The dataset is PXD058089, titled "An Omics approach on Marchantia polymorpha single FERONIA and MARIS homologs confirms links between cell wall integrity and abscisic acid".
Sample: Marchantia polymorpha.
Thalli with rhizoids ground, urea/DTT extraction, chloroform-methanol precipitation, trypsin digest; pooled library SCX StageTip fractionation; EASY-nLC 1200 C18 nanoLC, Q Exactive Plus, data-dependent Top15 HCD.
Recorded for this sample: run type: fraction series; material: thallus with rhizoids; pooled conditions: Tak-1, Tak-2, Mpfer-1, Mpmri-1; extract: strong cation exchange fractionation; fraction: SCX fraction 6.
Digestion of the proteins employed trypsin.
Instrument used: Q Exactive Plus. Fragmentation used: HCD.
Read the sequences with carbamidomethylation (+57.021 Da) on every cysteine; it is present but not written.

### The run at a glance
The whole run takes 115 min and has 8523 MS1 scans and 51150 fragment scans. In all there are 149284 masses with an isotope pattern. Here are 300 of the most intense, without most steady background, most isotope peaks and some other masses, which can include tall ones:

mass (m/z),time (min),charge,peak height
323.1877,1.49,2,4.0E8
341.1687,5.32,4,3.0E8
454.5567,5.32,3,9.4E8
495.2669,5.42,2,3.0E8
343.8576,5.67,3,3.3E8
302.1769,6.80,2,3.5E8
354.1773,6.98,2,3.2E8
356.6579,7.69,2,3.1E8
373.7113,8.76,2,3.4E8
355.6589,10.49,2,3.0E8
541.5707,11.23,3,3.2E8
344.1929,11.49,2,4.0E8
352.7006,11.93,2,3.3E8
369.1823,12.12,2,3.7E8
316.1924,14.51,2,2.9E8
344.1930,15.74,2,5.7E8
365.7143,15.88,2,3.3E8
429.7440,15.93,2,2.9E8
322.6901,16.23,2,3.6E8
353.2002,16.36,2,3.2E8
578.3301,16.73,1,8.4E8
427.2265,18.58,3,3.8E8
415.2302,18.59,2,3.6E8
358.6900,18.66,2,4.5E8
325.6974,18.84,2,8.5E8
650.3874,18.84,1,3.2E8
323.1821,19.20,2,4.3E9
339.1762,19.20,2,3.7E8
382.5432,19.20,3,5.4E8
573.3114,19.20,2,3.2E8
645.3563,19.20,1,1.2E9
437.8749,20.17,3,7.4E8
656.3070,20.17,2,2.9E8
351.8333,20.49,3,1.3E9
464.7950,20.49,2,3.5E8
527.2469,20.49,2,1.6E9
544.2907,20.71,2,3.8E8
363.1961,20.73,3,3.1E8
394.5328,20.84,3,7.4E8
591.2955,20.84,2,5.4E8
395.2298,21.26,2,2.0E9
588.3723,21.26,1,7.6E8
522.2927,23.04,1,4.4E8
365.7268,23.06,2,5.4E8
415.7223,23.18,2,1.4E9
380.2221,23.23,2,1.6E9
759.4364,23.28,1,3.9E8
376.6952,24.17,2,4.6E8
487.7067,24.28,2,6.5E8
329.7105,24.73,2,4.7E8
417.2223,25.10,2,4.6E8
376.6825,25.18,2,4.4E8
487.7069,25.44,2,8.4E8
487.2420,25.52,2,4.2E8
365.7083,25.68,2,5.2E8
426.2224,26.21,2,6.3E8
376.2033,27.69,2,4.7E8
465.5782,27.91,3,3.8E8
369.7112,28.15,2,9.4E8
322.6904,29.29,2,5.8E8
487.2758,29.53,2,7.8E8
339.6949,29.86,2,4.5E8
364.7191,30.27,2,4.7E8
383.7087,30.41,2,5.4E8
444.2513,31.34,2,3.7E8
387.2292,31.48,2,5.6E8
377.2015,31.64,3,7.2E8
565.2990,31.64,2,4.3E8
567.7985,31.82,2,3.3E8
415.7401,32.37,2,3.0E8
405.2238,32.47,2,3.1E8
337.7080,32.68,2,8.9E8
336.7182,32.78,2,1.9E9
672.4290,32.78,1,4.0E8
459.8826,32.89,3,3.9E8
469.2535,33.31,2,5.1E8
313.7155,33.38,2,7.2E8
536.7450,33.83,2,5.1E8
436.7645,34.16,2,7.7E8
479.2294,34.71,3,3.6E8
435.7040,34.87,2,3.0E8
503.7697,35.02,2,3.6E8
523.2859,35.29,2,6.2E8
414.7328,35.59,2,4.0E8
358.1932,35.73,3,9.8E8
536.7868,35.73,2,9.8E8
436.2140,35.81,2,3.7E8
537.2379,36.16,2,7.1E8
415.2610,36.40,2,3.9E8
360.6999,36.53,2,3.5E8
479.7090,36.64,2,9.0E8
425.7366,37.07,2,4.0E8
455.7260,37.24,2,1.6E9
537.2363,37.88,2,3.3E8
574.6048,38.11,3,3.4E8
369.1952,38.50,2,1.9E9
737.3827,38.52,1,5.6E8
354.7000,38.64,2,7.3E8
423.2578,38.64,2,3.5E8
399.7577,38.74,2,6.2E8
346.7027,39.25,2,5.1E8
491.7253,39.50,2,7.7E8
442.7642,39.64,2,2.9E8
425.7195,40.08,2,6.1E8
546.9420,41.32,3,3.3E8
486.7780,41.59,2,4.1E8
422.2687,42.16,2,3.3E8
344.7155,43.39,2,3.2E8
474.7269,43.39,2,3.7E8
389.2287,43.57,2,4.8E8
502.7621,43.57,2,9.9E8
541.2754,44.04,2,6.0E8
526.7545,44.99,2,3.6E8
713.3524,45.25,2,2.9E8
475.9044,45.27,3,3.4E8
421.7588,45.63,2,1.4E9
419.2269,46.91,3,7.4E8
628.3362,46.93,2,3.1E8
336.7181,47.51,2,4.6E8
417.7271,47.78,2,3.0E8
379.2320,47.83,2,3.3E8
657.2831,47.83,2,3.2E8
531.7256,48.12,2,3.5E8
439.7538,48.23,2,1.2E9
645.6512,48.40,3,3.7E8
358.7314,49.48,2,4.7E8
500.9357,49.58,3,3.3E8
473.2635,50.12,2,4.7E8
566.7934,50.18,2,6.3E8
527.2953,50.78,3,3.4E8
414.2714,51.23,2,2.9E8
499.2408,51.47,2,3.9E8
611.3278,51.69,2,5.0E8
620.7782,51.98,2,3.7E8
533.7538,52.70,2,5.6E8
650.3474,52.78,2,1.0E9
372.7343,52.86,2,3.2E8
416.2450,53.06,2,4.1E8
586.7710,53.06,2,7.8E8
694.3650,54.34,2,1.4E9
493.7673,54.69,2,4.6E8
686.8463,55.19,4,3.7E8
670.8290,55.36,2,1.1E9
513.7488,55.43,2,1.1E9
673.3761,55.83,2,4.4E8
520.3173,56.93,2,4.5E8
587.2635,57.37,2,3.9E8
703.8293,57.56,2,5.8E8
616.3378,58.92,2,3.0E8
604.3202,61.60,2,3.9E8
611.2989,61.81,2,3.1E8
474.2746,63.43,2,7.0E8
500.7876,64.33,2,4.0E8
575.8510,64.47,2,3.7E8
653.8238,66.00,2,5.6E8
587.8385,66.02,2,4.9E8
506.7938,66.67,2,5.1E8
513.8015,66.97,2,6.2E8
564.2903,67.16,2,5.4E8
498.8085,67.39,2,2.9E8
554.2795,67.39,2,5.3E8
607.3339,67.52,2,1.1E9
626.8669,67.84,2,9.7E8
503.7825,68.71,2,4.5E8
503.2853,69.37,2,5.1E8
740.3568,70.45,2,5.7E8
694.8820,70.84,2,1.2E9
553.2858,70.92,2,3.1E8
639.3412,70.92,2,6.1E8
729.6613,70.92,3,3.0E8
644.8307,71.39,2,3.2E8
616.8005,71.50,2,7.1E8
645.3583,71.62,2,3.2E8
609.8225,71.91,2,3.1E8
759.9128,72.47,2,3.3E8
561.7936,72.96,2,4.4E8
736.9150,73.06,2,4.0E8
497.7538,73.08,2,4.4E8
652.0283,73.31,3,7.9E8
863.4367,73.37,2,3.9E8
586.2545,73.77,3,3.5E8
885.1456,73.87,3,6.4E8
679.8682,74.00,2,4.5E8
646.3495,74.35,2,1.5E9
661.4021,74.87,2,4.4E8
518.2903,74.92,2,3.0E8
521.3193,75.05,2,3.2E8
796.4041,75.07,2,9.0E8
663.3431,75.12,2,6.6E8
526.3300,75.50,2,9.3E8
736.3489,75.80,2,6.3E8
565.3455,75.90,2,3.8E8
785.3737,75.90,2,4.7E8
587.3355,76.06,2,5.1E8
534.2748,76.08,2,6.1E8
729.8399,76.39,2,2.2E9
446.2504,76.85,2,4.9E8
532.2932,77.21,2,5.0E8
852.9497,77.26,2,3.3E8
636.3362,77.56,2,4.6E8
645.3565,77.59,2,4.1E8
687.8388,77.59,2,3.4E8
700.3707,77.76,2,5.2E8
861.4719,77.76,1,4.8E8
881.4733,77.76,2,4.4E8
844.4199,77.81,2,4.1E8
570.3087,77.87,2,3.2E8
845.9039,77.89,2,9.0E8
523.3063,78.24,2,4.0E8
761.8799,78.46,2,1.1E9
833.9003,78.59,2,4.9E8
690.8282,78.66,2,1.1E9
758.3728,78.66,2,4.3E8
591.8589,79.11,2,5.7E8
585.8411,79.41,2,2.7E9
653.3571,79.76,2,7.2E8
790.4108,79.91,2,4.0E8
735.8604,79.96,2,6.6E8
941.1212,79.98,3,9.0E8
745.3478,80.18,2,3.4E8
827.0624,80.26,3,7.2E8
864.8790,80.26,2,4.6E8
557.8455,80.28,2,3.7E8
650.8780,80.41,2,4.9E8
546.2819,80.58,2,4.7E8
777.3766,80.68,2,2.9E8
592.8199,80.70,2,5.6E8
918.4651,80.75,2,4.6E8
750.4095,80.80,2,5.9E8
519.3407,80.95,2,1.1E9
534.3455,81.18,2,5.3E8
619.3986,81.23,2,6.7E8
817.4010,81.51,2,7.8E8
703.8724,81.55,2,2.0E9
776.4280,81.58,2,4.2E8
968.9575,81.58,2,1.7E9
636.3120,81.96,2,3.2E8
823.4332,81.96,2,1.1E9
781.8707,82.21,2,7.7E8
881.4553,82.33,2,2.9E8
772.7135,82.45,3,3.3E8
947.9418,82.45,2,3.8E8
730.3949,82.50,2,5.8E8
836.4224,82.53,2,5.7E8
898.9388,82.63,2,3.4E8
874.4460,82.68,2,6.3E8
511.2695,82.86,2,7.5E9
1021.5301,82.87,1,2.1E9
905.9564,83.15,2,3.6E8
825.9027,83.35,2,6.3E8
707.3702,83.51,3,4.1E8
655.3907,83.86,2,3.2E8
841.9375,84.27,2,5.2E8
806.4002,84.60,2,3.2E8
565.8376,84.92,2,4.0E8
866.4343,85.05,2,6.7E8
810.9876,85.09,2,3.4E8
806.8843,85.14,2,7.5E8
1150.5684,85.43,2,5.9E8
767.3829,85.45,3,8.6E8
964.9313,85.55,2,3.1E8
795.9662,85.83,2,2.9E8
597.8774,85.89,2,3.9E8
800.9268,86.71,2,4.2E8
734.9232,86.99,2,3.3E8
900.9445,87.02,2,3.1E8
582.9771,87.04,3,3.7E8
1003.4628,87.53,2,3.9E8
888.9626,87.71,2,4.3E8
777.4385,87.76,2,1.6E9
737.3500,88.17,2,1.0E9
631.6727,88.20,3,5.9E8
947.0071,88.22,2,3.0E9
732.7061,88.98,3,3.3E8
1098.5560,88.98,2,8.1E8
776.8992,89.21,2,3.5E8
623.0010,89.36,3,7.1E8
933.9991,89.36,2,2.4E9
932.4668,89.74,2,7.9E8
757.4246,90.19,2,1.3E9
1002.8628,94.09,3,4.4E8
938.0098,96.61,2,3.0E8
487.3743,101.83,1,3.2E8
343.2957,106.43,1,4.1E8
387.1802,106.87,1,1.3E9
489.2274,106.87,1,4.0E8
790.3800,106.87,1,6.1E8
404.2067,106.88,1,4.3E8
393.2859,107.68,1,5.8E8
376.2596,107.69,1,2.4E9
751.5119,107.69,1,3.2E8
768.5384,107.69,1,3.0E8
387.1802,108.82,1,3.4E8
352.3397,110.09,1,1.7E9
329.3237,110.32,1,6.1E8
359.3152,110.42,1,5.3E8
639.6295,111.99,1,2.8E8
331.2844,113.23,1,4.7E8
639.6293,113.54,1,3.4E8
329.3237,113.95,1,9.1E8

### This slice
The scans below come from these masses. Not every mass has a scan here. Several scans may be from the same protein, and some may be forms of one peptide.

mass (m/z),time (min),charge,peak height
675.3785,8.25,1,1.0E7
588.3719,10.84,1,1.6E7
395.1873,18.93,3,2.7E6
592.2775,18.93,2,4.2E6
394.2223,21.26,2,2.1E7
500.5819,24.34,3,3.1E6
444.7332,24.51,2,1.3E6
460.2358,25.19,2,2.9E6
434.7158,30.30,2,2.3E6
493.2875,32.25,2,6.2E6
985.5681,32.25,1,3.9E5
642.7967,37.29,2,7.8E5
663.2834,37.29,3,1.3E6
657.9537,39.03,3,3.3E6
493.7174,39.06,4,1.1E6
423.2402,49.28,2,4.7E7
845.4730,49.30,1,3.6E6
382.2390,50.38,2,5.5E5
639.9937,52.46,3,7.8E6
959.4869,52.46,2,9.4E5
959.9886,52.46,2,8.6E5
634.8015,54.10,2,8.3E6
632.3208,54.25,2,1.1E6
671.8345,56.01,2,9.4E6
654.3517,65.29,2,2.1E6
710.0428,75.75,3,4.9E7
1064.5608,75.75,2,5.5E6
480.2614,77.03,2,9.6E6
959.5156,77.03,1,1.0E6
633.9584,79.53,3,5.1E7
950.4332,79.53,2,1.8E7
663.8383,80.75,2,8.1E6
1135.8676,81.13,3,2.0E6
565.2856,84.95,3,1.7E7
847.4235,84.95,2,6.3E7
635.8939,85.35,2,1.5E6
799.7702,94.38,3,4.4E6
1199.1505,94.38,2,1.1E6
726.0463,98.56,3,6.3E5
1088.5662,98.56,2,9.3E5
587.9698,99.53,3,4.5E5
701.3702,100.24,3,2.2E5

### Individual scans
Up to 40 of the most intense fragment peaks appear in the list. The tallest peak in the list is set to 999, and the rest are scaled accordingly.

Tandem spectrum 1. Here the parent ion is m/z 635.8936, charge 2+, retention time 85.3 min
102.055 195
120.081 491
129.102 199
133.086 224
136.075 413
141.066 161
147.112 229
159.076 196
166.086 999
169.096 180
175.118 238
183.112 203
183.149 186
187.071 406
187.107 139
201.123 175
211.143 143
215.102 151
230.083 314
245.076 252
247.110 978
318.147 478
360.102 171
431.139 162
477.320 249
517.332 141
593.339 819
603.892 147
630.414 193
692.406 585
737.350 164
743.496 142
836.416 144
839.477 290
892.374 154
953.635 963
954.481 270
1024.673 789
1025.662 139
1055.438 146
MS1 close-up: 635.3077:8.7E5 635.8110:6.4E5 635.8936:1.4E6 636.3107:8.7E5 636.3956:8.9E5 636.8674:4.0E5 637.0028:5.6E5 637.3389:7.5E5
Sequences that fit: {"VM[+15.9949]APLILTGVIK": "99%"}
Source protein: Uncharacterized protein (AXG93_1881s1240, A0A176W5B2)
Ions assigned:
129.102	y1-18
147.112	y1
183.112	b2-64
247.110	b2
318.147	b3
477.320	y9^2+
517.332	y5
603.892	precursor-64^2+
630.414	y6
743.496	y7
953.635	y9
1024.673	y10

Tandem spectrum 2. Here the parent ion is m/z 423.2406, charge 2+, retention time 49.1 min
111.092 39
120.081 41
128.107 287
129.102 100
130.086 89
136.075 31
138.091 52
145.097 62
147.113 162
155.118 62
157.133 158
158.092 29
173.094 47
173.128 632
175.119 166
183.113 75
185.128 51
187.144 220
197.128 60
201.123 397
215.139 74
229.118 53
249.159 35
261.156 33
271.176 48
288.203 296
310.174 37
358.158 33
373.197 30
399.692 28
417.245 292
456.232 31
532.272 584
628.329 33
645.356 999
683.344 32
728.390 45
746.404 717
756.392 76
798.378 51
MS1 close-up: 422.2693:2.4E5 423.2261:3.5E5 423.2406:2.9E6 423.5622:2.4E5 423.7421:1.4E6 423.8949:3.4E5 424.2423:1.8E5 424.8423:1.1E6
Sequences that fit: {"VTIDELR": "99%"}
Source protein: Germin-like protein (Mp_5g00710, A0AAF6BDJ2)
Ions assigned:
158.092	y1-17
173.128	a2
175.119	y1
183.113	b2-18
187.144	int. TI-28
197.128	int. TI-18
201.123	b2
215.139	int. TI
229.118	int. ID
271.176	y2-17
288.203	y2
358.158	int. IDE
417.245	y3
532.272	y4
628.329	y5-17
645.356	y5
728.390	y6-18
746.404	y6

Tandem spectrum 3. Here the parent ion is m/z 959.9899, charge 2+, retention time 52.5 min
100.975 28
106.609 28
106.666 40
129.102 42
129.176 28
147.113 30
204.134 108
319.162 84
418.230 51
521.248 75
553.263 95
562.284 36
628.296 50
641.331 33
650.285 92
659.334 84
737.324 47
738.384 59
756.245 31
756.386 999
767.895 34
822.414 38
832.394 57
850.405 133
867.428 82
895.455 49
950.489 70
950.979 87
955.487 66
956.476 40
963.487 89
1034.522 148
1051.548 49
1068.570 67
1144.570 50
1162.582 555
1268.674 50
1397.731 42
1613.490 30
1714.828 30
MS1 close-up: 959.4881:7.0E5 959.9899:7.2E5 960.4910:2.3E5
Sequences that fit: {"GAGPTHESILAQPPGSVDGK at M+1": "99%"}
Source protein: phosphoenolpyruvate carboxylase (MARPO_0030s0078, A0A2R6X8A9)
Ions assigned:
129.102	y1-18
147.113	y1
204.134	y2
319.162	y3
418.230	y4
521.248	b6
553.263	int. PPGSVD
562.284	y6
641.331	y7-18
650.285	b7
659.334	y7
737.324	b8
738.384	y8-18
756.386	y8
767.895	y15^2+
822.414	a9
832.394	b9-18
850.405	b9
867.428	y9-17
895.455	y18^2+
950.489	precursor-18^2+
950.979	precursor-17^2+
955.487	y10
963.487	b10
1034.522	b11
1051.548	y11-17
1068.570	y11
1144.570	b12-18
1162.582	b12
1268.674	y13
1397.731	y14
1714.828	b18

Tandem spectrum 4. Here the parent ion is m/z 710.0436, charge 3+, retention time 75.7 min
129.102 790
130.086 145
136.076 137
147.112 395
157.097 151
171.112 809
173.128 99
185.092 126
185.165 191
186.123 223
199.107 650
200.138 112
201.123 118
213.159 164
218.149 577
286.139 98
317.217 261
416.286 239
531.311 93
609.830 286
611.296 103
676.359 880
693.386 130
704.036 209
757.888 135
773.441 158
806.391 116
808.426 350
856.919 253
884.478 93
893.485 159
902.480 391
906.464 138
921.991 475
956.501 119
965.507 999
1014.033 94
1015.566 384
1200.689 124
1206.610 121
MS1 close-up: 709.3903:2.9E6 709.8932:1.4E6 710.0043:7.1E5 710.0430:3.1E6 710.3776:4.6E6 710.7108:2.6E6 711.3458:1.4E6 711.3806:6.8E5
Sequences that fit: {"TPSGGLTENAGKIEELDVVAK": "99%"}
Source protein: protein disulfide-isomerase (AXG93_763s1270, A0A176WRD3)
Ions assigned:
129.102	y1-18
130.086	y1-17
147.112	y1
157.097	int. PS-28
171.112	a2
185.092	int. PS
186.123	int. GK
199.107	b2
200.138	y2-18
201.123	y2-17
218.149	y2
286.139	b3
317.217	y3
416.286	y4
531.311	y5
676.359	y20^3+
693.386	y13^2+
704.036	precursor-18^3+
773.441	y7
808.426	y15^2+
856.919	b17^2+
884.478	y8-18
893.485	y17^2+
902.480	y8
921.991	y18^2+
956.501	y19-18^2+
965.507	y19^2+
1014.033	y20^2+
1015.566	y9
1200.689	y11

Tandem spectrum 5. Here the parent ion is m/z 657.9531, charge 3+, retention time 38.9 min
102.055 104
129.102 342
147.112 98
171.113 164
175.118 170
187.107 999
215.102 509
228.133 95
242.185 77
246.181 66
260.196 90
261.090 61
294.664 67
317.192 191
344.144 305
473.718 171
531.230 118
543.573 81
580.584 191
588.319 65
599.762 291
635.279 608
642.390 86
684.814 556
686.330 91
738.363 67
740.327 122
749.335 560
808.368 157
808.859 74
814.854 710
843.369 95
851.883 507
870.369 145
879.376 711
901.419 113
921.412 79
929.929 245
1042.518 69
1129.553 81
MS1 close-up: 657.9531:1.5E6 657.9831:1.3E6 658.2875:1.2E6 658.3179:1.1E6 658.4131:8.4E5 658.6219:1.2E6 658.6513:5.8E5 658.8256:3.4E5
Sequences that fit: {"DVEMEVAHDENDRDAAR": "99%"}
Source protein: Uncharacterized protein (AXG93_1881s1240, A0A176W5B2)
Ions assigned:
102.055	immonium E
171.113	int. VA
175.118	y1
187.107	a2
215.102	b2
261.090	int. EM
294.664	y5^2+
317.192	y3
344.144	b3
473.718	y8^2+
531.230	y9^2+
543.573	y14^3+
588.319	y5
599.762	y10^2+
635.279	y11^2+
684.814	y12^2+
740.327	y13-18^2+
749.335	y13^2+
814.854	y14^2+
870.369	y15-18^2+
879.376	y15^2+

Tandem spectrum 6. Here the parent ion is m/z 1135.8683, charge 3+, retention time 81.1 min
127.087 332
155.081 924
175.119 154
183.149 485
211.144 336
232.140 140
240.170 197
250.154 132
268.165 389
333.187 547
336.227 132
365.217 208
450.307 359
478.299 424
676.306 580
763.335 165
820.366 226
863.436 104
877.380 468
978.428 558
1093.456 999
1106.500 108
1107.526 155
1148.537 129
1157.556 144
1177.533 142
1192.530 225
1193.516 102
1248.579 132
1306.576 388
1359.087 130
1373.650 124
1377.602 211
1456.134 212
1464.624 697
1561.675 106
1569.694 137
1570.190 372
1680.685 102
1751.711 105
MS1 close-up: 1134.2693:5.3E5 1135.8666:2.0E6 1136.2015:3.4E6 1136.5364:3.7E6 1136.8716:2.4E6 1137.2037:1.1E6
Sequences that fit: {"GPLPIPDGDLHSSSPALASESANVDTGGSPMDTGR": "99%"}
Source protein: Uncharacterized protein (AXG93_1881s1240, A0A176W5B2)
Ions assigned:
127.087	a2
155.081	b2
175.119	y1
183.149	int. PL-28
211.144	int. PL
232.140	y2
240.170	a3
250.154	b3-18
268.165	b3
333.187	y3
365.217	b4
450.307	a5
478.299	b5
676.306	y6
763.335	y7
820.366	y8
863.436	b18^2+
877.380	y9
978.428	y10
1093.456	y11
1107.526	b23^2+
1148.537	b24-17^2+
1192.530	y12
1306.576	y13
1373.650	b14
1377.602	y14
1456.134	y30-17^2+
1464.624	y15
1569.694	y32^2+
1570.190	y32^2+ M+1
1680.685	y17

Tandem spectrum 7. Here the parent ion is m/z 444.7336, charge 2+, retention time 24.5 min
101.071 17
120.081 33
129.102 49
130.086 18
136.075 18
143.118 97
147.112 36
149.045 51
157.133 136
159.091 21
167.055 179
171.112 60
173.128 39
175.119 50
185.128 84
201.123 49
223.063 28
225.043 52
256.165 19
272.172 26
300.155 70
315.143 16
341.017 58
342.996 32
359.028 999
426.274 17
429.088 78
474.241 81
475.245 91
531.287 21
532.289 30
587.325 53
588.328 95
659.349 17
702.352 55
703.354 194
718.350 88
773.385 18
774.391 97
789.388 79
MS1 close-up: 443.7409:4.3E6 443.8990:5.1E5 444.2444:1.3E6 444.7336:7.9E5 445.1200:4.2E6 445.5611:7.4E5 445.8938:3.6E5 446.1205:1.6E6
Sequences that fit: {"VAGEWQAK": "90%"}
Source protein: phosphoenolpyruvate carboxylase (MARPO_0030s0078, A0A2R6X8A9)
Ions assigned:
101.071	immonium Q
129.102	y1-18
130.086	y1-17
143.118	a2
147.112	y1
159.091	immonium W
171.112	b2
201.123	y2-17
532.289	y4
718.350	y6
789.388	y7

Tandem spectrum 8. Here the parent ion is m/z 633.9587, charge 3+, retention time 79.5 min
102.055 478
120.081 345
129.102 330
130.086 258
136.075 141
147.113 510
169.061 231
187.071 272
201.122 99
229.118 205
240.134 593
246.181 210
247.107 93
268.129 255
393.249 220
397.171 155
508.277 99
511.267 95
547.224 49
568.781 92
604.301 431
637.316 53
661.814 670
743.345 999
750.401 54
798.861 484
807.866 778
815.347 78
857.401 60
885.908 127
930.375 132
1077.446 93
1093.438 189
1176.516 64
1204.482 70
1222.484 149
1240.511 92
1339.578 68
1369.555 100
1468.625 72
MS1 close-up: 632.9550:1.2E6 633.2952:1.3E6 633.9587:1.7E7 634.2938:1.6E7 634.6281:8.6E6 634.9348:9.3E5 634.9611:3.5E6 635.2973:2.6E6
Sequences that fit: {"EGVEYDADRDLEDFVK": "99%"}
Source protein: protein disulfide-isomerase (AXG93_763s1270, A0A176WRD3)
Ions assigned:
102.055	a1
120.081	immonium F
129.102	y1-18
130.086	y1-17
136.075	immonium Y
147.113	y1
169.061	b2-18
187.071	b2
201.122	int. VE-28
229.118	int. VE
246.181	y2
268.129	b3-18
393.249	y3
397.171	b4-18
508.277	y4
511.267	y8^2+
568.781	y9^2+
604.301	y10^2+
637.316	y5
661.814	y11^2+
743.345	y12^2+
750.401	y6
798.861	y13-18^2+
807.866	y13^2+
857.401	y14^2+
885.908	y15^2+

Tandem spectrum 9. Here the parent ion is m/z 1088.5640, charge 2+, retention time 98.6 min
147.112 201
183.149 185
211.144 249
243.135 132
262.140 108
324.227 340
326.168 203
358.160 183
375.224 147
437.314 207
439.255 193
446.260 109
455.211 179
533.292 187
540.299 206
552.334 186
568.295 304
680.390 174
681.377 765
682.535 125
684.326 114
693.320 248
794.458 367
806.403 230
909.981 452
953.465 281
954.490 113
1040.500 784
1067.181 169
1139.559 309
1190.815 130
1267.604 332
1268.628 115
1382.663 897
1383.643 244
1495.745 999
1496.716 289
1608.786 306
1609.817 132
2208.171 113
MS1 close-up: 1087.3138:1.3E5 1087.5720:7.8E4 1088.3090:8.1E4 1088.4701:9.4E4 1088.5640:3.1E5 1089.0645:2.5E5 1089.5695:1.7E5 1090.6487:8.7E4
Sequences that fit: {"LEDPLLLDQVSFLCSALDK": "99%"}
Source protein: phosphoenolpyruvate carboxylase (MARPO_0030s0078, A0A2R6X8A9)
Ions assigned:
147.112	y1
183.149	int. PL-28
211.144	int. PL
243.135	b2
262.140	y2
324.227	int. PLL
326.168	int. DPL
358.160	b3
375.224	y3
439.255	int. DPLL
446.260	y4
455.211	b4
533.292	y5
540.299	a5
552.334	int. PLLLD
568.295	b5
680.390	int. PLLLDQ
681.377	b6
693.320	y6
794.458	b7
806.403	y7
909.981	y16^2+
953.465	y8
1040.500	y9
1139.559	y10
1267.604	y11
1382.663	y12
1495.745	y13

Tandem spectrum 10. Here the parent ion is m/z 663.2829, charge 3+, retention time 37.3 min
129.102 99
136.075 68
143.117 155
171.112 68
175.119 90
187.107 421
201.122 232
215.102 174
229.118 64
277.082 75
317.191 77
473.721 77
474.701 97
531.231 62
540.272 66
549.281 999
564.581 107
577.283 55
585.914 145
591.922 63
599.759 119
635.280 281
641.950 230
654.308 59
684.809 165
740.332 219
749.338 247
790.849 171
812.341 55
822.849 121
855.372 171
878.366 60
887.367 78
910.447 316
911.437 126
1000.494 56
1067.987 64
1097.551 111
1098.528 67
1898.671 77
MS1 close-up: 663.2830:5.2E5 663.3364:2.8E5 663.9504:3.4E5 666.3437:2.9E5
Relative to scan 5, the neutral mass is about 15.99 Da heavier. The peaks in common include scan 5's y1, y3, y8^2+, y9^2+, y10^2+, y11^2+, y12^2+ and y13^2+. Shifted by that mass, divided by the ion's charge: that scan's y14^2+ to 822.849, y15^2+ to 887.367.
Sequences that fit: {"DVEM[+15.9949]EVAHDENDRDAAR": "99%"}
Source protein: Uncharacterized protein (AXG93_1881s1240, A0A176W5B2)
Ions assigned:
175.119	y1
187.107	a2
215.102	b2
317.191	y3
473.721	y8^2+
531.231	y9^2+
599.759	y10^2+
635.280	y11^2+
641.950	precursor-64^3+
684.809	y12^2+
740.332	y13-18^2+
749.338	y13^2+
790.849	y14-64^2+
822.849	y14^2+
855.372	y15-64^2+
878.366	y15-18^2+
887.367	y15^2+

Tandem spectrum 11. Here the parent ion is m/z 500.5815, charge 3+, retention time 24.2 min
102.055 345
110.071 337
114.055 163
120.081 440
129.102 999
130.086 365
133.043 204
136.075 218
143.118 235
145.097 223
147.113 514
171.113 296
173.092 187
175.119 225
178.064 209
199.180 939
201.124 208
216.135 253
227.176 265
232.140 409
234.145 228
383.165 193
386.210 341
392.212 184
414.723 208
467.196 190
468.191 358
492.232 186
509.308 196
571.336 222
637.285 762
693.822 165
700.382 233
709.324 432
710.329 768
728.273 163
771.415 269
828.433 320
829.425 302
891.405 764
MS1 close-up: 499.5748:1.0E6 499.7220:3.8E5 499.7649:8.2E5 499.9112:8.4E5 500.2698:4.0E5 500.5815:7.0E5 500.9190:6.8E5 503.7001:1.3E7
Sequences that fit: {"LLTGSHPSEADSASK": "90%"}
Source protein: Uncharacterized protein (AXG93_1881s1240, A0A176W5B2)
Ions assigned:
102.055	immonium E
110.071	immonium H
129.102	y1-18
130.086	y1-17
147.113	y1
199.180	a2
216.135	y2-18
227.176	b2
234.145	y2
383.165	int. TGSH
392.212	y4
637.285	y13^2+
693.822	y14^2+
891.405	y9

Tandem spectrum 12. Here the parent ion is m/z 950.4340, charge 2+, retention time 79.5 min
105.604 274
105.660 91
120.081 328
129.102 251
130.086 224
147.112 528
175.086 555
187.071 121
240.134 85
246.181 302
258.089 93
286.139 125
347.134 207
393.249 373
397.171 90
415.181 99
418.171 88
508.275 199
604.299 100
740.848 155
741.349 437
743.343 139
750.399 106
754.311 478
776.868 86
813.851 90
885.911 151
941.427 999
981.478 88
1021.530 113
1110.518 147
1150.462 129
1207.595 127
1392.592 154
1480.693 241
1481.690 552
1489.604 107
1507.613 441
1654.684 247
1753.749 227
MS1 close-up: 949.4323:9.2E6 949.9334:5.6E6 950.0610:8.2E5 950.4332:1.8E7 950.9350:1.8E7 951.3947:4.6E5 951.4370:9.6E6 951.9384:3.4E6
Same neutral mass as scan 8, in a different charge state and at about the same time. Shared peaks include that scan's y1, y2, y3, y4, y6, y10^2+, y12^2+ and y15^2+.
Sequences that fit: {"EGVEYDADRDLEDFVK": "99%"}
Source protein: protein disulfide-isomerase (AXG93_763s1270, A0A176WRD3)
Ions assigned:
120.081	immonium F
129.102	y1-18
130.086	y1-17
147.112	y1
187.071	b2
246.181	y2
286.139	b3
393.249	y3
397.171	b4-18
415.181	b4
508.275	y4
604.299	y10^2+
743.343	y12^2+
750.399	y6
754.311	b13^2+
885.911	y15^2+
941.427	precursor-18^2+
1021.530	y8
1150.462	b10
1207.595	y10
1392.592	b12
1489.604	b13-18
1507.613	b13
1654.684	b14
1753.749	b15

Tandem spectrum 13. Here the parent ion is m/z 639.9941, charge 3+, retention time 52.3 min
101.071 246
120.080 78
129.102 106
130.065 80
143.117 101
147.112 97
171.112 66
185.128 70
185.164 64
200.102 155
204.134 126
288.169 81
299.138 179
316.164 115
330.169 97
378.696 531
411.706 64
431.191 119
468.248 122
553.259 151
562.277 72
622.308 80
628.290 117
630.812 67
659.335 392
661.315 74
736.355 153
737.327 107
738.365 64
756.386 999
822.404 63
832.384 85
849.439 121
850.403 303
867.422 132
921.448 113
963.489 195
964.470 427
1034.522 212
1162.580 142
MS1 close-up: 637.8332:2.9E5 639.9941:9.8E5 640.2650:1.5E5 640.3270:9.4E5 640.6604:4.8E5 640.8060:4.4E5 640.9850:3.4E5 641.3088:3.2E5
Sequences that fit: {"GAGPTHESILAQPPGSVDGK": "90%"}
Source protein: phosphoenolpyruvate carboxylase (MARPO_0030s0078, A0A2R6X8A9)
Ions assigned:
101.071	a2
129.102	y1-18
147.112	y1
185.128	int. LA
200.102	int. AQ
204.134	y2
330.169	y7^2+
378.696	y8^2+
553.259	int. PPGSVD
562.277	y6
659.335	y7
756.386	y8
822.404	a9
832.384	b9-18
850.403	b9
867.422	y9-17
963.489	b10
1034.522	b11
1162.580	b12

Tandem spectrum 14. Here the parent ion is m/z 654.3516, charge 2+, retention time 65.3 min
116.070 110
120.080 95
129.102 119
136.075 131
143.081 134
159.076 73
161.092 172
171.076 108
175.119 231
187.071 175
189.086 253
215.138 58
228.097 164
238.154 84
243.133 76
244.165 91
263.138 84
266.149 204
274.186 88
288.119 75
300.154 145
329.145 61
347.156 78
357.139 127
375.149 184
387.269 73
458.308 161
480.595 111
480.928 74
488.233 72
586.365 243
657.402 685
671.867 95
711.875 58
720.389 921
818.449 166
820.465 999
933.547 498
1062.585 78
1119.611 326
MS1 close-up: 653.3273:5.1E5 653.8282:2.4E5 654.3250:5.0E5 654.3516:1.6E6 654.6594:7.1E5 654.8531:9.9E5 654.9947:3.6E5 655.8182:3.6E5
Sequences that fit: {"STGELYAQAIVR": "99%"}
Source protein: NECAP PHear domain-containing protein (Mp_1g24930, A0AAF6AU11)
Ions assigned:
136.075	immonium Y
159.076	int. TG
161.092	a2
171.076	b2-18
175.119	y1
187.071	int. GE
189.086	b2
215.138	int. EL-28
228.097	b3-18
243.133	int. EL
274.186	y2
288.119	int. TGE
300.154	int. GEL
347.156	a4
357.139	b4-18
375.149	b4
387.269	y3
458.308	y4
488.233	b5
586.365	y5
657.402	y6
820.465	y7
933.547	y8
1062.585	y9
1119.611	y10

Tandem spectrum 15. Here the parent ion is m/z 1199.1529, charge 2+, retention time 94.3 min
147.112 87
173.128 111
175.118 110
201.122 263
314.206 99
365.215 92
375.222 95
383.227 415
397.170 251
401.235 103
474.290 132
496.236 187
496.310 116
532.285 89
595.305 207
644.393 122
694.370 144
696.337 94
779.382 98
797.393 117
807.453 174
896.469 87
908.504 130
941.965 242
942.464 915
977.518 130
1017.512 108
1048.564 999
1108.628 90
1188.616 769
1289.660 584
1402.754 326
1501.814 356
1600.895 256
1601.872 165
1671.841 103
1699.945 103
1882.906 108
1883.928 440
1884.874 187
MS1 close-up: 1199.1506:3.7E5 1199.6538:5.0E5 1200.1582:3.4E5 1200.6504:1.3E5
Sequences that fit: {"LSTPPSDVVVLTPANFDAVVLDK": "99%"}
Source protein: protein disulfide-isomerase (AXG93_763s1270, A0A176WRD3)
Ions assigned:
147.112	y1
173.128	a2
201.122	b2
314.206	int. VLT
375.222	y3
383.227	int. LTPA
397.170	int. PPSD
474.290	y4
496.236	int. PPSDV
595.305	int. PPSDVV
644.393	y6
779.382	b8-18
797.393	b8
896.469	b9
977.518	b10-18
1048.564	y20^2+
1108.628	b11
1188.616	y11
1289.660	y12
1402.754	y13
1501.814	y14
1600.895	y15
1699.945	y16

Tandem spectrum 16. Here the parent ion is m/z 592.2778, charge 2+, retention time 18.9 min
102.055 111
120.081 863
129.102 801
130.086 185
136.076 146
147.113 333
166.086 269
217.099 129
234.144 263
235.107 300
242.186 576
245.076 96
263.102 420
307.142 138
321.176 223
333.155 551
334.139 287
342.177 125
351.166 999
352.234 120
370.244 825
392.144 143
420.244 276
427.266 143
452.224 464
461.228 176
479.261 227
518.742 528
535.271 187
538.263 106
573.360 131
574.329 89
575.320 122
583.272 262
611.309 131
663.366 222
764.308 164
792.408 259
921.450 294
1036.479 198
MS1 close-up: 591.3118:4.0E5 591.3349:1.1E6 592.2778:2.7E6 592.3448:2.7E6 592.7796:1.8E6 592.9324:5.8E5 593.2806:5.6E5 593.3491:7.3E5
Sequences that fit: {"FDEEKDVSSK": "99%"}
Source protein: Uncharacterized protein (AXG93_1881s1240, A0A176W5B2)
Ions assigned:
102.055	immonium E
120.081	immonium F
129.102	y1-18
130.086	y1-17
147.113	y1
234.144	y2
235.107	a2
245.076	int. DE
263.102	b2
321.176	y3
392.144	b3
420.244	y4
452.224	y8-18^2+
461.228	y8^2+
518.742	y9^2+
535.271	y5
583.272	precursor-18^2+
663.366	y6
764.308	b6
792.408	y7
921.450	y8
1036.479	y9

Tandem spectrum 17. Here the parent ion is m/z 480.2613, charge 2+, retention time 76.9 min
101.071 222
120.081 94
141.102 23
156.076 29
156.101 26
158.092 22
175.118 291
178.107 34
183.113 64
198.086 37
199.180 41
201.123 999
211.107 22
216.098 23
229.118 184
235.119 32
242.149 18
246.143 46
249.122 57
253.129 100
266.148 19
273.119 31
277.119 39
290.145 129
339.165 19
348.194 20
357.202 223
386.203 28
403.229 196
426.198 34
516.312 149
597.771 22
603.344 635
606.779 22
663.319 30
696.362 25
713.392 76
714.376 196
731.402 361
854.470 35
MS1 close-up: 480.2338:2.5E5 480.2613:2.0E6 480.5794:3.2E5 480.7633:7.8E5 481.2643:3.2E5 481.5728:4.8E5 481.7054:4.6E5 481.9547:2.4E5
Sequences that fit: {"DLQSLLDR": "99%"}
Source protein: phosphoenolpyruvate carboxylase (MARPO_0030s0078, A0A2R6X8A9)
Ions assigned:
101.071	immonium Q
158.092	y1-17
175.118	y1
198.086	int. QS-18
201.123	a2
211.107	b2-18
216.098	int. QS
229.118	b2
242.149	int. LQ
273.119	y2-17
290.145	y2
339.165	b3-18
357.202	y6-18^2+
386.203	y3-17
403.229	y3
426.198	b4-18
516.312	y4
603.344	y5
713.392	y6-18
714.376	y6-17
731.402	y6

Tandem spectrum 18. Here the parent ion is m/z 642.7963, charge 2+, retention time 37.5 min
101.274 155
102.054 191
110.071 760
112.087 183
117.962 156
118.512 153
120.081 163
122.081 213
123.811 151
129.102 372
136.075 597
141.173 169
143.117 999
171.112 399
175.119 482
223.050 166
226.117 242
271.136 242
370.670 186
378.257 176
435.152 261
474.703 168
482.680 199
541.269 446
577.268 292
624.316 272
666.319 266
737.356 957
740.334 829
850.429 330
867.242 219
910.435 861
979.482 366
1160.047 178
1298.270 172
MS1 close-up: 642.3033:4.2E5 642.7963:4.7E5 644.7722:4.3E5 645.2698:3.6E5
Sequences that fit: {"ASM[+15.9949]EIAQEYAR": "99%"}
Source protein: phosphoenolpyruvate carboxylase (MARPO_0030s0078, A0A2R6X8A9)
Ions assigned:
102.054	immonium E
112.087	immonium R-17
136.075	immonium Y
175.119	y1
435.152	b4
666.319	y5
737.356	y6
979.482	y8

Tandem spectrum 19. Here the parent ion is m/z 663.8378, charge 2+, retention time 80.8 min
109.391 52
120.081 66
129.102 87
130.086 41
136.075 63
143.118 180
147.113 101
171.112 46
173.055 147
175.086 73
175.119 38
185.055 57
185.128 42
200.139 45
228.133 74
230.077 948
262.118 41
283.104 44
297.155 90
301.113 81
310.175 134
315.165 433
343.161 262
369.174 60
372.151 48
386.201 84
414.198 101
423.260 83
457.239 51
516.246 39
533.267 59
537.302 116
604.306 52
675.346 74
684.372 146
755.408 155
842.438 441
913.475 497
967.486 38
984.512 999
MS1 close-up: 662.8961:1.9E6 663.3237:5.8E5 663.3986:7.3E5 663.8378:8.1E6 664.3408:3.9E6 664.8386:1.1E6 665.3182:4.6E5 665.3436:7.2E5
Sequences that fit: {"DGGIAASAFNLYK": "99%"}
Source protein: phosphoenolpyruvate carboxylase (MARPO_0030s0078, A0A2R6X8A9)
Ions assigned:
120.081	immonium F
129.102	y1-18
130.086	y1-17
136.075	immonium Y
143.118	int. GI-28
147.113	y1
171.112	int. GI
173.055	b2
185.128	int. IA
200.139	int. NL-28
228.133	int. NL
230.077	b3
262.118	int. FN
310.175	y2
315.165	a4
343.161	b4
386.201	a5
414.198	b5
423.260	y3
457.239	y8^2+
537.302	y4
684.372	y5
755.408	y6
842.438	y7
913.475	y8
967.486	y9-17
984.512	y9

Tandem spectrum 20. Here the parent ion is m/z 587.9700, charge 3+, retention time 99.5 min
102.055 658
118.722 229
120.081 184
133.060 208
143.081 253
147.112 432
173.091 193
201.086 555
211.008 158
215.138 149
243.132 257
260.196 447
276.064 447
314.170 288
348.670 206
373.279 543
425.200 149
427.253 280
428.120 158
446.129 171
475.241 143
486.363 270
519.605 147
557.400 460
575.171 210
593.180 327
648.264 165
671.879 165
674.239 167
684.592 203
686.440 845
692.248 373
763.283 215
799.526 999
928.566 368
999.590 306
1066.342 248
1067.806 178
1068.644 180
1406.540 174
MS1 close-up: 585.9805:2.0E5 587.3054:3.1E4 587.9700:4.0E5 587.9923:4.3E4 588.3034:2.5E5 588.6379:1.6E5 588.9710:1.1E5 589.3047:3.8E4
Sequences that fit: {"DCSTEVAAELEALLLK": "99%"}
Source protein: Uncharacterized protein (AXG93_1881s1240, A0A176W5B2)
Ions assigned:
102.055	immonium E
143.081	int. AA
147.112	y1
173.091	int. AE-28
201.086	int. AE
215.138	int. EL-28
243.132	int. EL
260.196	y2
276.064	b2
314.170	int. AEL
373.279	y3
427.253	int. LEAL
446.129	b4-18
486.363	y4
557.400	y5
575.171	b5-18
593.180	b5
674.239	b6-18
686.440	y6
692.248	b6
763.283	b7
799.526	y7
928.566	y8
999.590	y9

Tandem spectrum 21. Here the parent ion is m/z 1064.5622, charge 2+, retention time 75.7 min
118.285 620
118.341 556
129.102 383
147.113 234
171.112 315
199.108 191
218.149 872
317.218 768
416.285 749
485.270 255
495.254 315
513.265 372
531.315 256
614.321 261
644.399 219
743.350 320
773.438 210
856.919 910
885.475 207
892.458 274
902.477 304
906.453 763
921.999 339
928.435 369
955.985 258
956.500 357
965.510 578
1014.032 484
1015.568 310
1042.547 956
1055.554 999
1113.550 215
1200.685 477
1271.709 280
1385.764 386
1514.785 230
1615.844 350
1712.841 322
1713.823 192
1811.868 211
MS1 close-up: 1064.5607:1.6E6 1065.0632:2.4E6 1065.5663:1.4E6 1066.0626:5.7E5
Same neutral mass as scan 4, at another charge and at about the same time. Recurring here: scan 4's y5, y7, y8, y9, y11, y18^2+, y19^2+ and y20^2+.
Sequences that fit: {"TPSGGLTENAGKIEELDVVAK": "99%"}
Source protein: protein disulfide-isomerase (AXG93_763s1270, A0A176WRD3)
Ions assigned:
129.102	y1-18
147.113	y1
171.112	a2
199.108	b2
218.149	y2
317.218	y3
416.285	y4
485.270	a6
495.254	b6-18
513.265	b6
531.315	y5
614.321	b7
644.399	y6
743.350	b8
773.438	y7
856.919	b17^2+
902.477	y8
906.453	b18^2+
921.999	y18^2+
928.435	b10
955.985	b19^2+
956.500	y19-18^2+
965.510	y19^2+
1014.032	y20^2+
1015.568	y9
1055.554	precursor-18^2+
1113.550	b12
1200.685	y11
1271.709	y12
1385.764	y13
1514.785	y14
1615.844	y15
1712.841	b17
1811.868	b18

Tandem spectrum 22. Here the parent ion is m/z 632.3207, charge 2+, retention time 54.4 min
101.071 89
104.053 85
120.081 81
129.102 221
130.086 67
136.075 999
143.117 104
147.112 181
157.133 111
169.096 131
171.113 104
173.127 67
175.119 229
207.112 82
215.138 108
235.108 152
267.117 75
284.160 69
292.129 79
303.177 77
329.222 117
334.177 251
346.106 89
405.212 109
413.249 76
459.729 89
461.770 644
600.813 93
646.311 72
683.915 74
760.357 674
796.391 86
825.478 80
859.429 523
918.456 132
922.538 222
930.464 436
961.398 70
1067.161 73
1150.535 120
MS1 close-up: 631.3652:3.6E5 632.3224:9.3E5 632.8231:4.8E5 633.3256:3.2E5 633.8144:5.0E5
Sequences that fit: {"LGYAVNNDLER": "99%"}
Source protein: DRBM domain-containing protein (Mp_4g16470, A0AAF6BAI8)
Ions assigned:
136.075	immonium Y
143.117	a2
171.113	b2
175.119	y1
207.112	int. YA-28
235.108	int. YA
292.129	int. GYA
334.177	b3
405.212	b4
646.311	y5
760.357	y6
859.429	y7
930.464	y8
1150.535	y10

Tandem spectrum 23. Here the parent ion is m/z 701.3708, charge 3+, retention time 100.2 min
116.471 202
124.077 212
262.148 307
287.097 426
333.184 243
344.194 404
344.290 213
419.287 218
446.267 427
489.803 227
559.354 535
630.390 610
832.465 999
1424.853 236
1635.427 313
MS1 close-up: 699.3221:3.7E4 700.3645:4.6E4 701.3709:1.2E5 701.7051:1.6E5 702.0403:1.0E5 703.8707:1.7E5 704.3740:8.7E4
Sequences that fit: {"DGNPFVLPETTVMAALLASR": "90%"}
Source protein: phosphoenolpyruvate carboxylase (MARPO_0030s0078, A0A2R6X8A9)
Ions assigned:
262.148	y2
287.097	b3
333.184	y3
344.194	int. PFV
446.267	y4
559.354	y5
630.390	y6
832.465	y8

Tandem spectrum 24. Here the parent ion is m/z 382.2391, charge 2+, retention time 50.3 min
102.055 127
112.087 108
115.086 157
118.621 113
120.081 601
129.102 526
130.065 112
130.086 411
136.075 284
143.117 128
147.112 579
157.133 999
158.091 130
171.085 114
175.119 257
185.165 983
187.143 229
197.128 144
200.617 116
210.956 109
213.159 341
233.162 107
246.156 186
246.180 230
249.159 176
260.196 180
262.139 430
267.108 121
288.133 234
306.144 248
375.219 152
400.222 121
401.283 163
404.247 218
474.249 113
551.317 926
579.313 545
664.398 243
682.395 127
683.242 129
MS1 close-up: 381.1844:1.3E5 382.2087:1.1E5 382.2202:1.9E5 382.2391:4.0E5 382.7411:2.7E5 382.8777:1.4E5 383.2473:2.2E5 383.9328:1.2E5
Sequences that fit: {"VLFSAVK": "90%"}
Source protein: Uncharacterized protein (AXG93_1881s1240, A0A176W5B2)
Ions assigned:
120.081	immonium F
129.102	y1-18
130.086	y1-17
147.112	y1
185.165	a2
213.159	b2
246.180	y2
288.133	int. FSA-18
306.144	int. FSA
404.247	y4
551.317	y5
664.398	y6

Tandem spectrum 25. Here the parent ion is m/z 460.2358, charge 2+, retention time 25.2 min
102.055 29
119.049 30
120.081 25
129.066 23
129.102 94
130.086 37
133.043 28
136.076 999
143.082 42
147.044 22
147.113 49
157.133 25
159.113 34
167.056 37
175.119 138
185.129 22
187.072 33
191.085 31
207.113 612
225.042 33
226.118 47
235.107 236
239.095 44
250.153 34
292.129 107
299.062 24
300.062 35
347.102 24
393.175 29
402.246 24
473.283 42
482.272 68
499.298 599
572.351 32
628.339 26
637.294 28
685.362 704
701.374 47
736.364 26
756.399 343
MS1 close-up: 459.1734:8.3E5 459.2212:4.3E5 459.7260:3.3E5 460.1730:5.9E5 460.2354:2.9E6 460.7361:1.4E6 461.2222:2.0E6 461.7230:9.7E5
Sequences that fit: {"YAGEPQVR": "99%"}
Source protein: Uncharacterized protein (AXG93_1881s1240, A0A176W5B2)
Ions assigned:
102.055	immonium E
129.066	int. AG
136.076	immonium Y
175.119	y1
187.072	int. GE
207.113	a2
226.118	int. PQ
235.107	b2
250.153	y4^2+
292.129	b3
402.246	y3
482.272	y4-17
499.298	y4
628.339	y5
685.362	y6
756.399	y7

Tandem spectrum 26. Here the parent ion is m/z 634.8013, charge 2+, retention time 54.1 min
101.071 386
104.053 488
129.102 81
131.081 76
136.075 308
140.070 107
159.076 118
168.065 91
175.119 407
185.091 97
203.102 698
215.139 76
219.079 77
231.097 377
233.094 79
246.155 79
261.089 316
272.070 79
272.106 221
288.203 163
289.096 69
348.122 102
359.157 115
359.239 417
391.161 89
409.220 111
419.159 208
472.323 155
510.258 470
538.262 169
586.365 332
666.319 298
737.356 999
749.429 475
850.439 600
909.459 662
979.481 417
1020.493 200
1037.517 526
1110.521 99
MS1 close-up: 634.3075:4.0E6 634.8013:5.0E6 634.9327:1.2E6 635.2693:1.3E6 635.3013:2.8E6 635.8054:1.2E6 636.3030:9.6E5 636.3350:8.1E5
Against scan 18, this peptide measures about 15.99 Da lighter. Shared peaks include that scan's y1, y5, y6 and y8. Shifted by that mass: scan 18's b4 to 419.159.
Sequences that fit: {"ASMEIAQEYAR": "99%"}
Source protein: phosphoenolpyruvate carboxylase (MARPO_0030s0078, A0A2R6X8A9)
Ions assigned:
101.071	immonium Q
104.053	immonium M
131.081	a2
136.075	immonium Y
159.076	b2
175.119	y1
219.079	int. SM
233.094	int. ME-28
246.155	y2
261.089	int. ME
272.106	b3-18
348.122	int. SME
391.161	a4
409.220	y3
419.159	b4
538.262	y4
666.319	y5
737.356	y6
850.439	y7
979.481	y8
1110.521	y9

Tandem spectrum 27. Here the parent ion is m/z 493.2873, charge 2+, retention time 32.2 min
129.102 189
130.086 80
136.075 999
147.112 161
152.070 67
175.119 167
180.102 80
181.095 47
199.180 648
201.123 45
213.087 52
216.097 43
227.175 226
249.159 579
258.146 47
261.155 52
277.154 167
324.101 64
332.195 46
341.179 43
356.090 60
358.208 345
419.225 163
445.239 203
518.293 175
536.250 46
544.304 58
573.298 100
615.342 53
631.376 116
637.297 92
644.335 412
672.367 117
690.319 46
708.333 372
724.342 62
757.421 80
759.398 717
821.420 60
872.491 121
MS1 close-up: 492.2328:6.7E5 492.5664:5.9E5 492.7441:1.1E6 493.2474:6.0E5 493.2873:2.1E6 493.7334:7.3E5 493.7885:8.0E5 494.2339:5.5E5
Sequences that fit: {"ILSGAVSPNK": "99%"}
Source protein: protein disulfide-isomerase (AXG93_763s1270, A0A176WRD3)
Ions assigned:
129.102	y1-18
130.086	y1-17
147.112	y1
199.180	a2
216.097	int. SGA
227.175	b2
258.146	int. LSG
261.155	y2
341.179	y3-17
358.208	y3
445.239	y4
544.304	y5
615.342	y6
672.367	y7
759.398	y8
Likely interfering peptide: YLATM[+15.9949]VDR (2+, m/z 492.74): y1 175.119, b2 277.154, y4 536.250, y5 637.297, y6 708.333, y7 821.420

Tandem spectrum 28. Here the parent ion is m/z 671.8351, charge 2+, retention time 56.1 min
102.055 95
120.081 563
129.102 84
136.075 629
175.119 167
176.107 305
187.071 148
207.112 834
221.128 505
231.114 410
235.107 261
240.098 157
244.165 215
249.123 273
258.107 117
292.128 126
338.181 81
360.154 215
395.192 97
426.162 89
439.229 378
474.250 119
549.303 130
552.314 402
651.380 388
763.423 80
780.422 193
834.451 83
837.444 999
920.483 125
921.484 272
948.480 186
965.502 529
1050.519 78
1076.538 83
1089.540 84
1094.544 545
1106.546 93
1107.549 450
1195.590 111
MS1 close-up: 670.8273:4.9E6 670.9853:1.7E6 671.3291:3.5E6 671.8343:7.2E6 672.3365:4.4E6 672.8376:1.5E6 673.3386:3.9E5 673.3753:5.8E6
Sequences that fit: {"FTEQGEVITYR": "99%"}
Source protein: phosphoenolpyruvate carboxylase (MARPO_0030s0078, A0A2R6X8A9)
Ions assigned:
102.055	immonium E
120.081	immonium F
136.075	immonium Y
175.119	y1
187.071	int. GE
221.128	a2
231.114	b2-18
240.098	int. EQ-18
249.123	b2
258.107	int. EQ
338.181	y2
360.154	b3-18
439.229	y3
474.250	y8-18^2+
552.314	y4
651.380	y5
780.422	y6
837.444	y7
948.480	y8-17
965.502	y8
1076.538	y9-18
1094.544	y9
1195.590	y10

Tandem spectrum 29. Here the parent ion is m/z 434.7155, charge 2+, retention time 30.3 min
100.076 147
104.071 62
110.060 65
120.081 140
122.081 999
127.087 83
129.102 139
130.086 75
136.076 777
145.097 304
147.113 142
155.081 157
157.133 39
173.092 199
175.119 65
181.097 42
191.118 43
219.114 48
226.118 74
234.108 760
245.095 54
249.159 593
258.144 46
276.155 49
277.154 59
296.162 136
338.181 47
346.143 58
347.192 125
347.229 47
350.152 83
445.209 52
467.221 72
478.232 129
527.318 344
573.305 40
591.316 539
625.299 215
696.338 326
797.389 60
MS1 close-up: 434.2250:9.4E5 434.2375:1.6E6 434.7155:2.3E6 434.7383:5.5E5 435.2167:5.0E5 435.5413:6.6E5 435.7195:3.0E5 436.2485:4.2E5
Sequences that fit: {"ATAFMAEK": "99%"}
Source protein: Uncharacterized protein (AXG93_1881s1240, A0A176W5B2)
Ions assigned:
120.081	immonium F
129.102	y1-18
130.086	y1-17
145.097	a2
147.113	y1
155.081	b2-18
173.092	b2
226.118	b3-18
258.144	y2-18
276.155	y2
347.192	y3
350.152	int. AFM
478.232	y4
625.299	y5
696.338	y6
797.389	y7

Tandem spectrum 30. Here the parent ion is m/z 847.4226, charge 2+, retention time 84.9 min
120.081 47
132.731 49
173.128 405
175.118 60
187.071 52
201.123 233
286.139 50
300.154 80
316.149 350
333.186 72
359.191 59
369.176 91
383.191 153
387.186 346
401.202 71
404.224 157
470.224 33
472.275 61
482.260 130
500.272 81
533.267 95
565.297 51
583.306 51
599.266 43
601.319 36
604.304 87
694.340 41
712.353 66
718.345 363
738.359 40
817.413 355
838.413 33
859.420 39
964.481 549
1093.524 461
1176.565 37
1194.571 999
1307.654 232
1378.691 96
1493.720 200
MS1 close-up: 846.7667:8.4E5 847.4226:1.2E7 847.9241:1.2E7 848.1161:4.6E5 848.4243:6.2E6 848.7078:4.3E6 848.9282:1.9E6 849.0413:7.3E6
Sequences that fit: {"TVDALTEFVNAEAGTR": "99%"}
Source protein: protein disulfide-isomerase (AXG93_763s1270, A0A176WRD3)
Ions assigned:
120.081	immonium F
173.128	a2
175.118	y1
187.071	int. DA
201.123	b2
286.139	int. VDA
300.154	int. DAL
316.149	b3
333.186	y3
359.191	a4
369.176	b4-18
387.186	b4
401.202	int. DALT
404.224	y4
472.275	a5
482.260	b5-18
500.272	b5
533.267	y5
583.306	b6-18
601.319	b6
604.304	y6
712.353	b7-18
718.345	y7
738.359	y14-18^2+
817.413	y8
838.413	precursor-18^2+
859.420	b8-18
964.481	y9
1093.524	y10
1176.565	y11-18
1194.571	y11
1307.654	y12
1378.691	y13
1493.720	y14

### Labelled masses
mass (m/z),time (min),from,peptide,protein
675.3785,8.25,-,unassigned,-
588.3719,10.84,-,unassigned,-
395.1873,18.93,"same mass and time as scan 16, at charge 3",FDEEKDVSSK,Uncharacterized protein (A0A176W5B2)
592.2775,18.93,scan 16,FDEEKDVSSK,Uncharacterized protein (A0A176W5B2)
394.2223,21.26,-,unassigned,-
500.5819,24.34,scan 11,LLTGSHPSEADSASK,Uncharacterized protein (A0A176W5B2)
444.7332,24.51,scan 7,VAGEWQAK,phosphoenolpyruvate carboxylase (A0A2R6X8A9)
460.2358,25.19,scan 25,YAGEPQVR,Uncharacterized protein (A0A176W5B2)
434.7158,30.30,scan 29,ATAFMAEK,Uncharacterized protein (A0A176W5B2)
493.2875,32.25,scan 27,ILSGAVSPNK,protein disulfide-isomerase (A0A176WRD3)
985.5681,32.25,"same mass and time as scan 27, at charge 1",ILSGAVSPNK,protein disulfide-isomerase (A0A176WRD3)
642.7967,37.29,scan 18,ASM[+15.9949]EIAQEYAR,phosphoenolpyruvate carboxylase (A0A2R6X8A9)
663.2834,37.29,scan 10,DVEM[+15.9949]EVAHDENDRDAAR,Uncharacterized protein (A0A176W5B2)
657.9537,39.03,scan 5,DVEMEVAHDENDRDAAR,Uncharacterized protein (A0A176W5B2)
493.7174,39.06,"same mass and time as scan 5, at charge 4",DVEMEVAHDENDRDAAR,Uncharacterized protein (A0A176W5B2)
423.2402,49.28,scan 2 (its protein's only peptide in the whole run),VTIDELR,Germin-like protein (A0AAF6BDJ2) (rests on one peptide)
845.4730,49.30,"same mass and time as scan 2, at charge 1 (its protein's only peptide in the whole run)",VTIDELR,Germin-like protein (A0AAF6BDJ2) (rests on one peptide)
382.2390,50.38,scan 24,VLFSAVK,Uncharacterized protein (A0A176W5B2)
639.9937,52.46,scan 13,GAGPTHESILAQPPGSVDGK,phosphoenolpyruvate carboxylase (A0A2R6X8A9)
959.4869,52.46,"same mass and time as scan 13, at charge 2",GAGPTHESILAQPPGSVDGK,phosphoenolpyruvate carboxylase (A0A2R6X8A9)
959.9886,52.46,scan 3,GAGPTHESILAQPPGSVDGK at M+1,phosphoenolpyruvate carboxylase (A0A2R6X8A9)
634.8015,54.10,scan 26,ASMEIAQEYAR,phosphoenolpyruvate carboxylase (A0A2R6X8A9)
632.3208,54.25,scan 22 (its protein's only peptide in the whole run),LGYAVNNDLER,DRBM domain-containing protein (A0AAF6BAI8) (rests on one peptide)
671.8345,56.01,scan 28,FTEQGEVITYR,phosphoenolpyruvate carboxylase (A0A2R6X8A9)
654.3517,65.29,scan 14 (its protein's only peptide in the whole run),STGELYAQAIVR,NECAP PHear domain-containing protein (A0AAF6AU11) (rests on one peptide)
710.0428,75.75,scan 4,TPSGGLTENAGKIEELDVVAK,protein disulfide-isomerase (A0A176WRD3)
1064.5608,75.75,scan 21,TPSGGLTENAGKIEELDVVAK,protein disulfide-isomerase (A0A176WRD3)
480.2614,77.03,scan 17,DLQSLLDR,phosphoenolpyruvate carboxylase (A0A2R6X8A9)
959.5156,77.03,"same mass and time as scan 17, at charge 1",DLQSLLDR,phosphoenolpyruvate carboxylase (A0A2R6X8A9)
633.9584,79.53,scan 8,EGVEYDADRDLEDFVK,protein disulfide-isomerase (A0A176WRD3)
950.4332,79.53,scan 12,EGVEYDADRDLEDFVK,protein disulfide-isomerase (A0A176WRD3)
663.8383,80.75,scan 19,DGGIAASAFNLYK,phosphoenolpyruvate carboxylase (A0A2R6X8A9)
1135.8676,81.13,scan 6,GPLPIPDGDLHSSSPALASESANVDTGGSPMDTGR,Uncharacterized protein (A0A176W5B2)
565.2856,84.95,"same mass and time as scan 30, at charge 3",TVDALTEFVNAEAGTR,protein disulfide-isomerase (A0A176WRD3)
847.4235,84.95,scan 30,TVDALTEFVNAEAGTR,protein disulfide-isomerase (A0A176WRD3)
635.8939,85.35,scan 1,VM[+15.9949]APLILTGVIK,Uncharacterized protein (A0A176W5B2)
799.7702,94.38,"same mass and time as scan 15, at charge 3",LSTPPSDVVVLTPANFDAVVLDK,protein disulfide-isomerase (A0A176WRD3)
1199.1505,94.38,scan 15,LSTPPSDVVVLTPANFDAVVLDK,protein disulfide-isomerase (A0A176WRD3)
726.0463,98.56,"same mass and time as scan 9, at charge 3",LEDPLLLDQVSFLCSALDK,phosphoenolpyruvate carboxylase (A0A2R6X8A9)
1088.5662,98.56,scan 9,LEDPLLLDQVSFLCSALDK,phosphoenolpyruvate carboxylase (A0A2R6X8A9)
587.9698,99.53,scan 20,DCSTEVAAELEALLLK,Uncharacterized protein (A0A176W5B2)
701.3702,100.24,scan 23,DGNPFVLPETTVMAALLASR,phosphoenolpyruvate carboxylase (A0A2R6X8A9)

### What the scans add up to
- Scans 1, 5, 6, 10, 11, 16, 20, 24, 25 and 29: 9 peptides of Uncharacterized protein (AXG93_1881s1240, A0A176W5B2). These scans cover residues 366-392, 451-466, 764-798, 935-951, 1423-1429, 1450-1457, 1511-1520 and 1564-1571 of its 1871 residues.
- Scans 3, 7, 9, 13, 17, 18, 19, 23, 26 and 28: 8 peptides of phosphoenolpyruvate carboxylase (MARPO_0030s0078, A0A2R6X8A9). These scans cover residues 234-252, 360-367, 493-512, 790-797, 849-861, 890-909, 912-922 and 1082-1092 of its 1191 residues.
- Scans 4, 8, 12, 15, 21, 27 and 30: 5 peptides of protein disulfide-isomerase (AXG93_763s1270, A0A176WRD3). These scans cover residues 122-137, 140-162, 232-247, 258-278 and 338-347 of its 365 residues.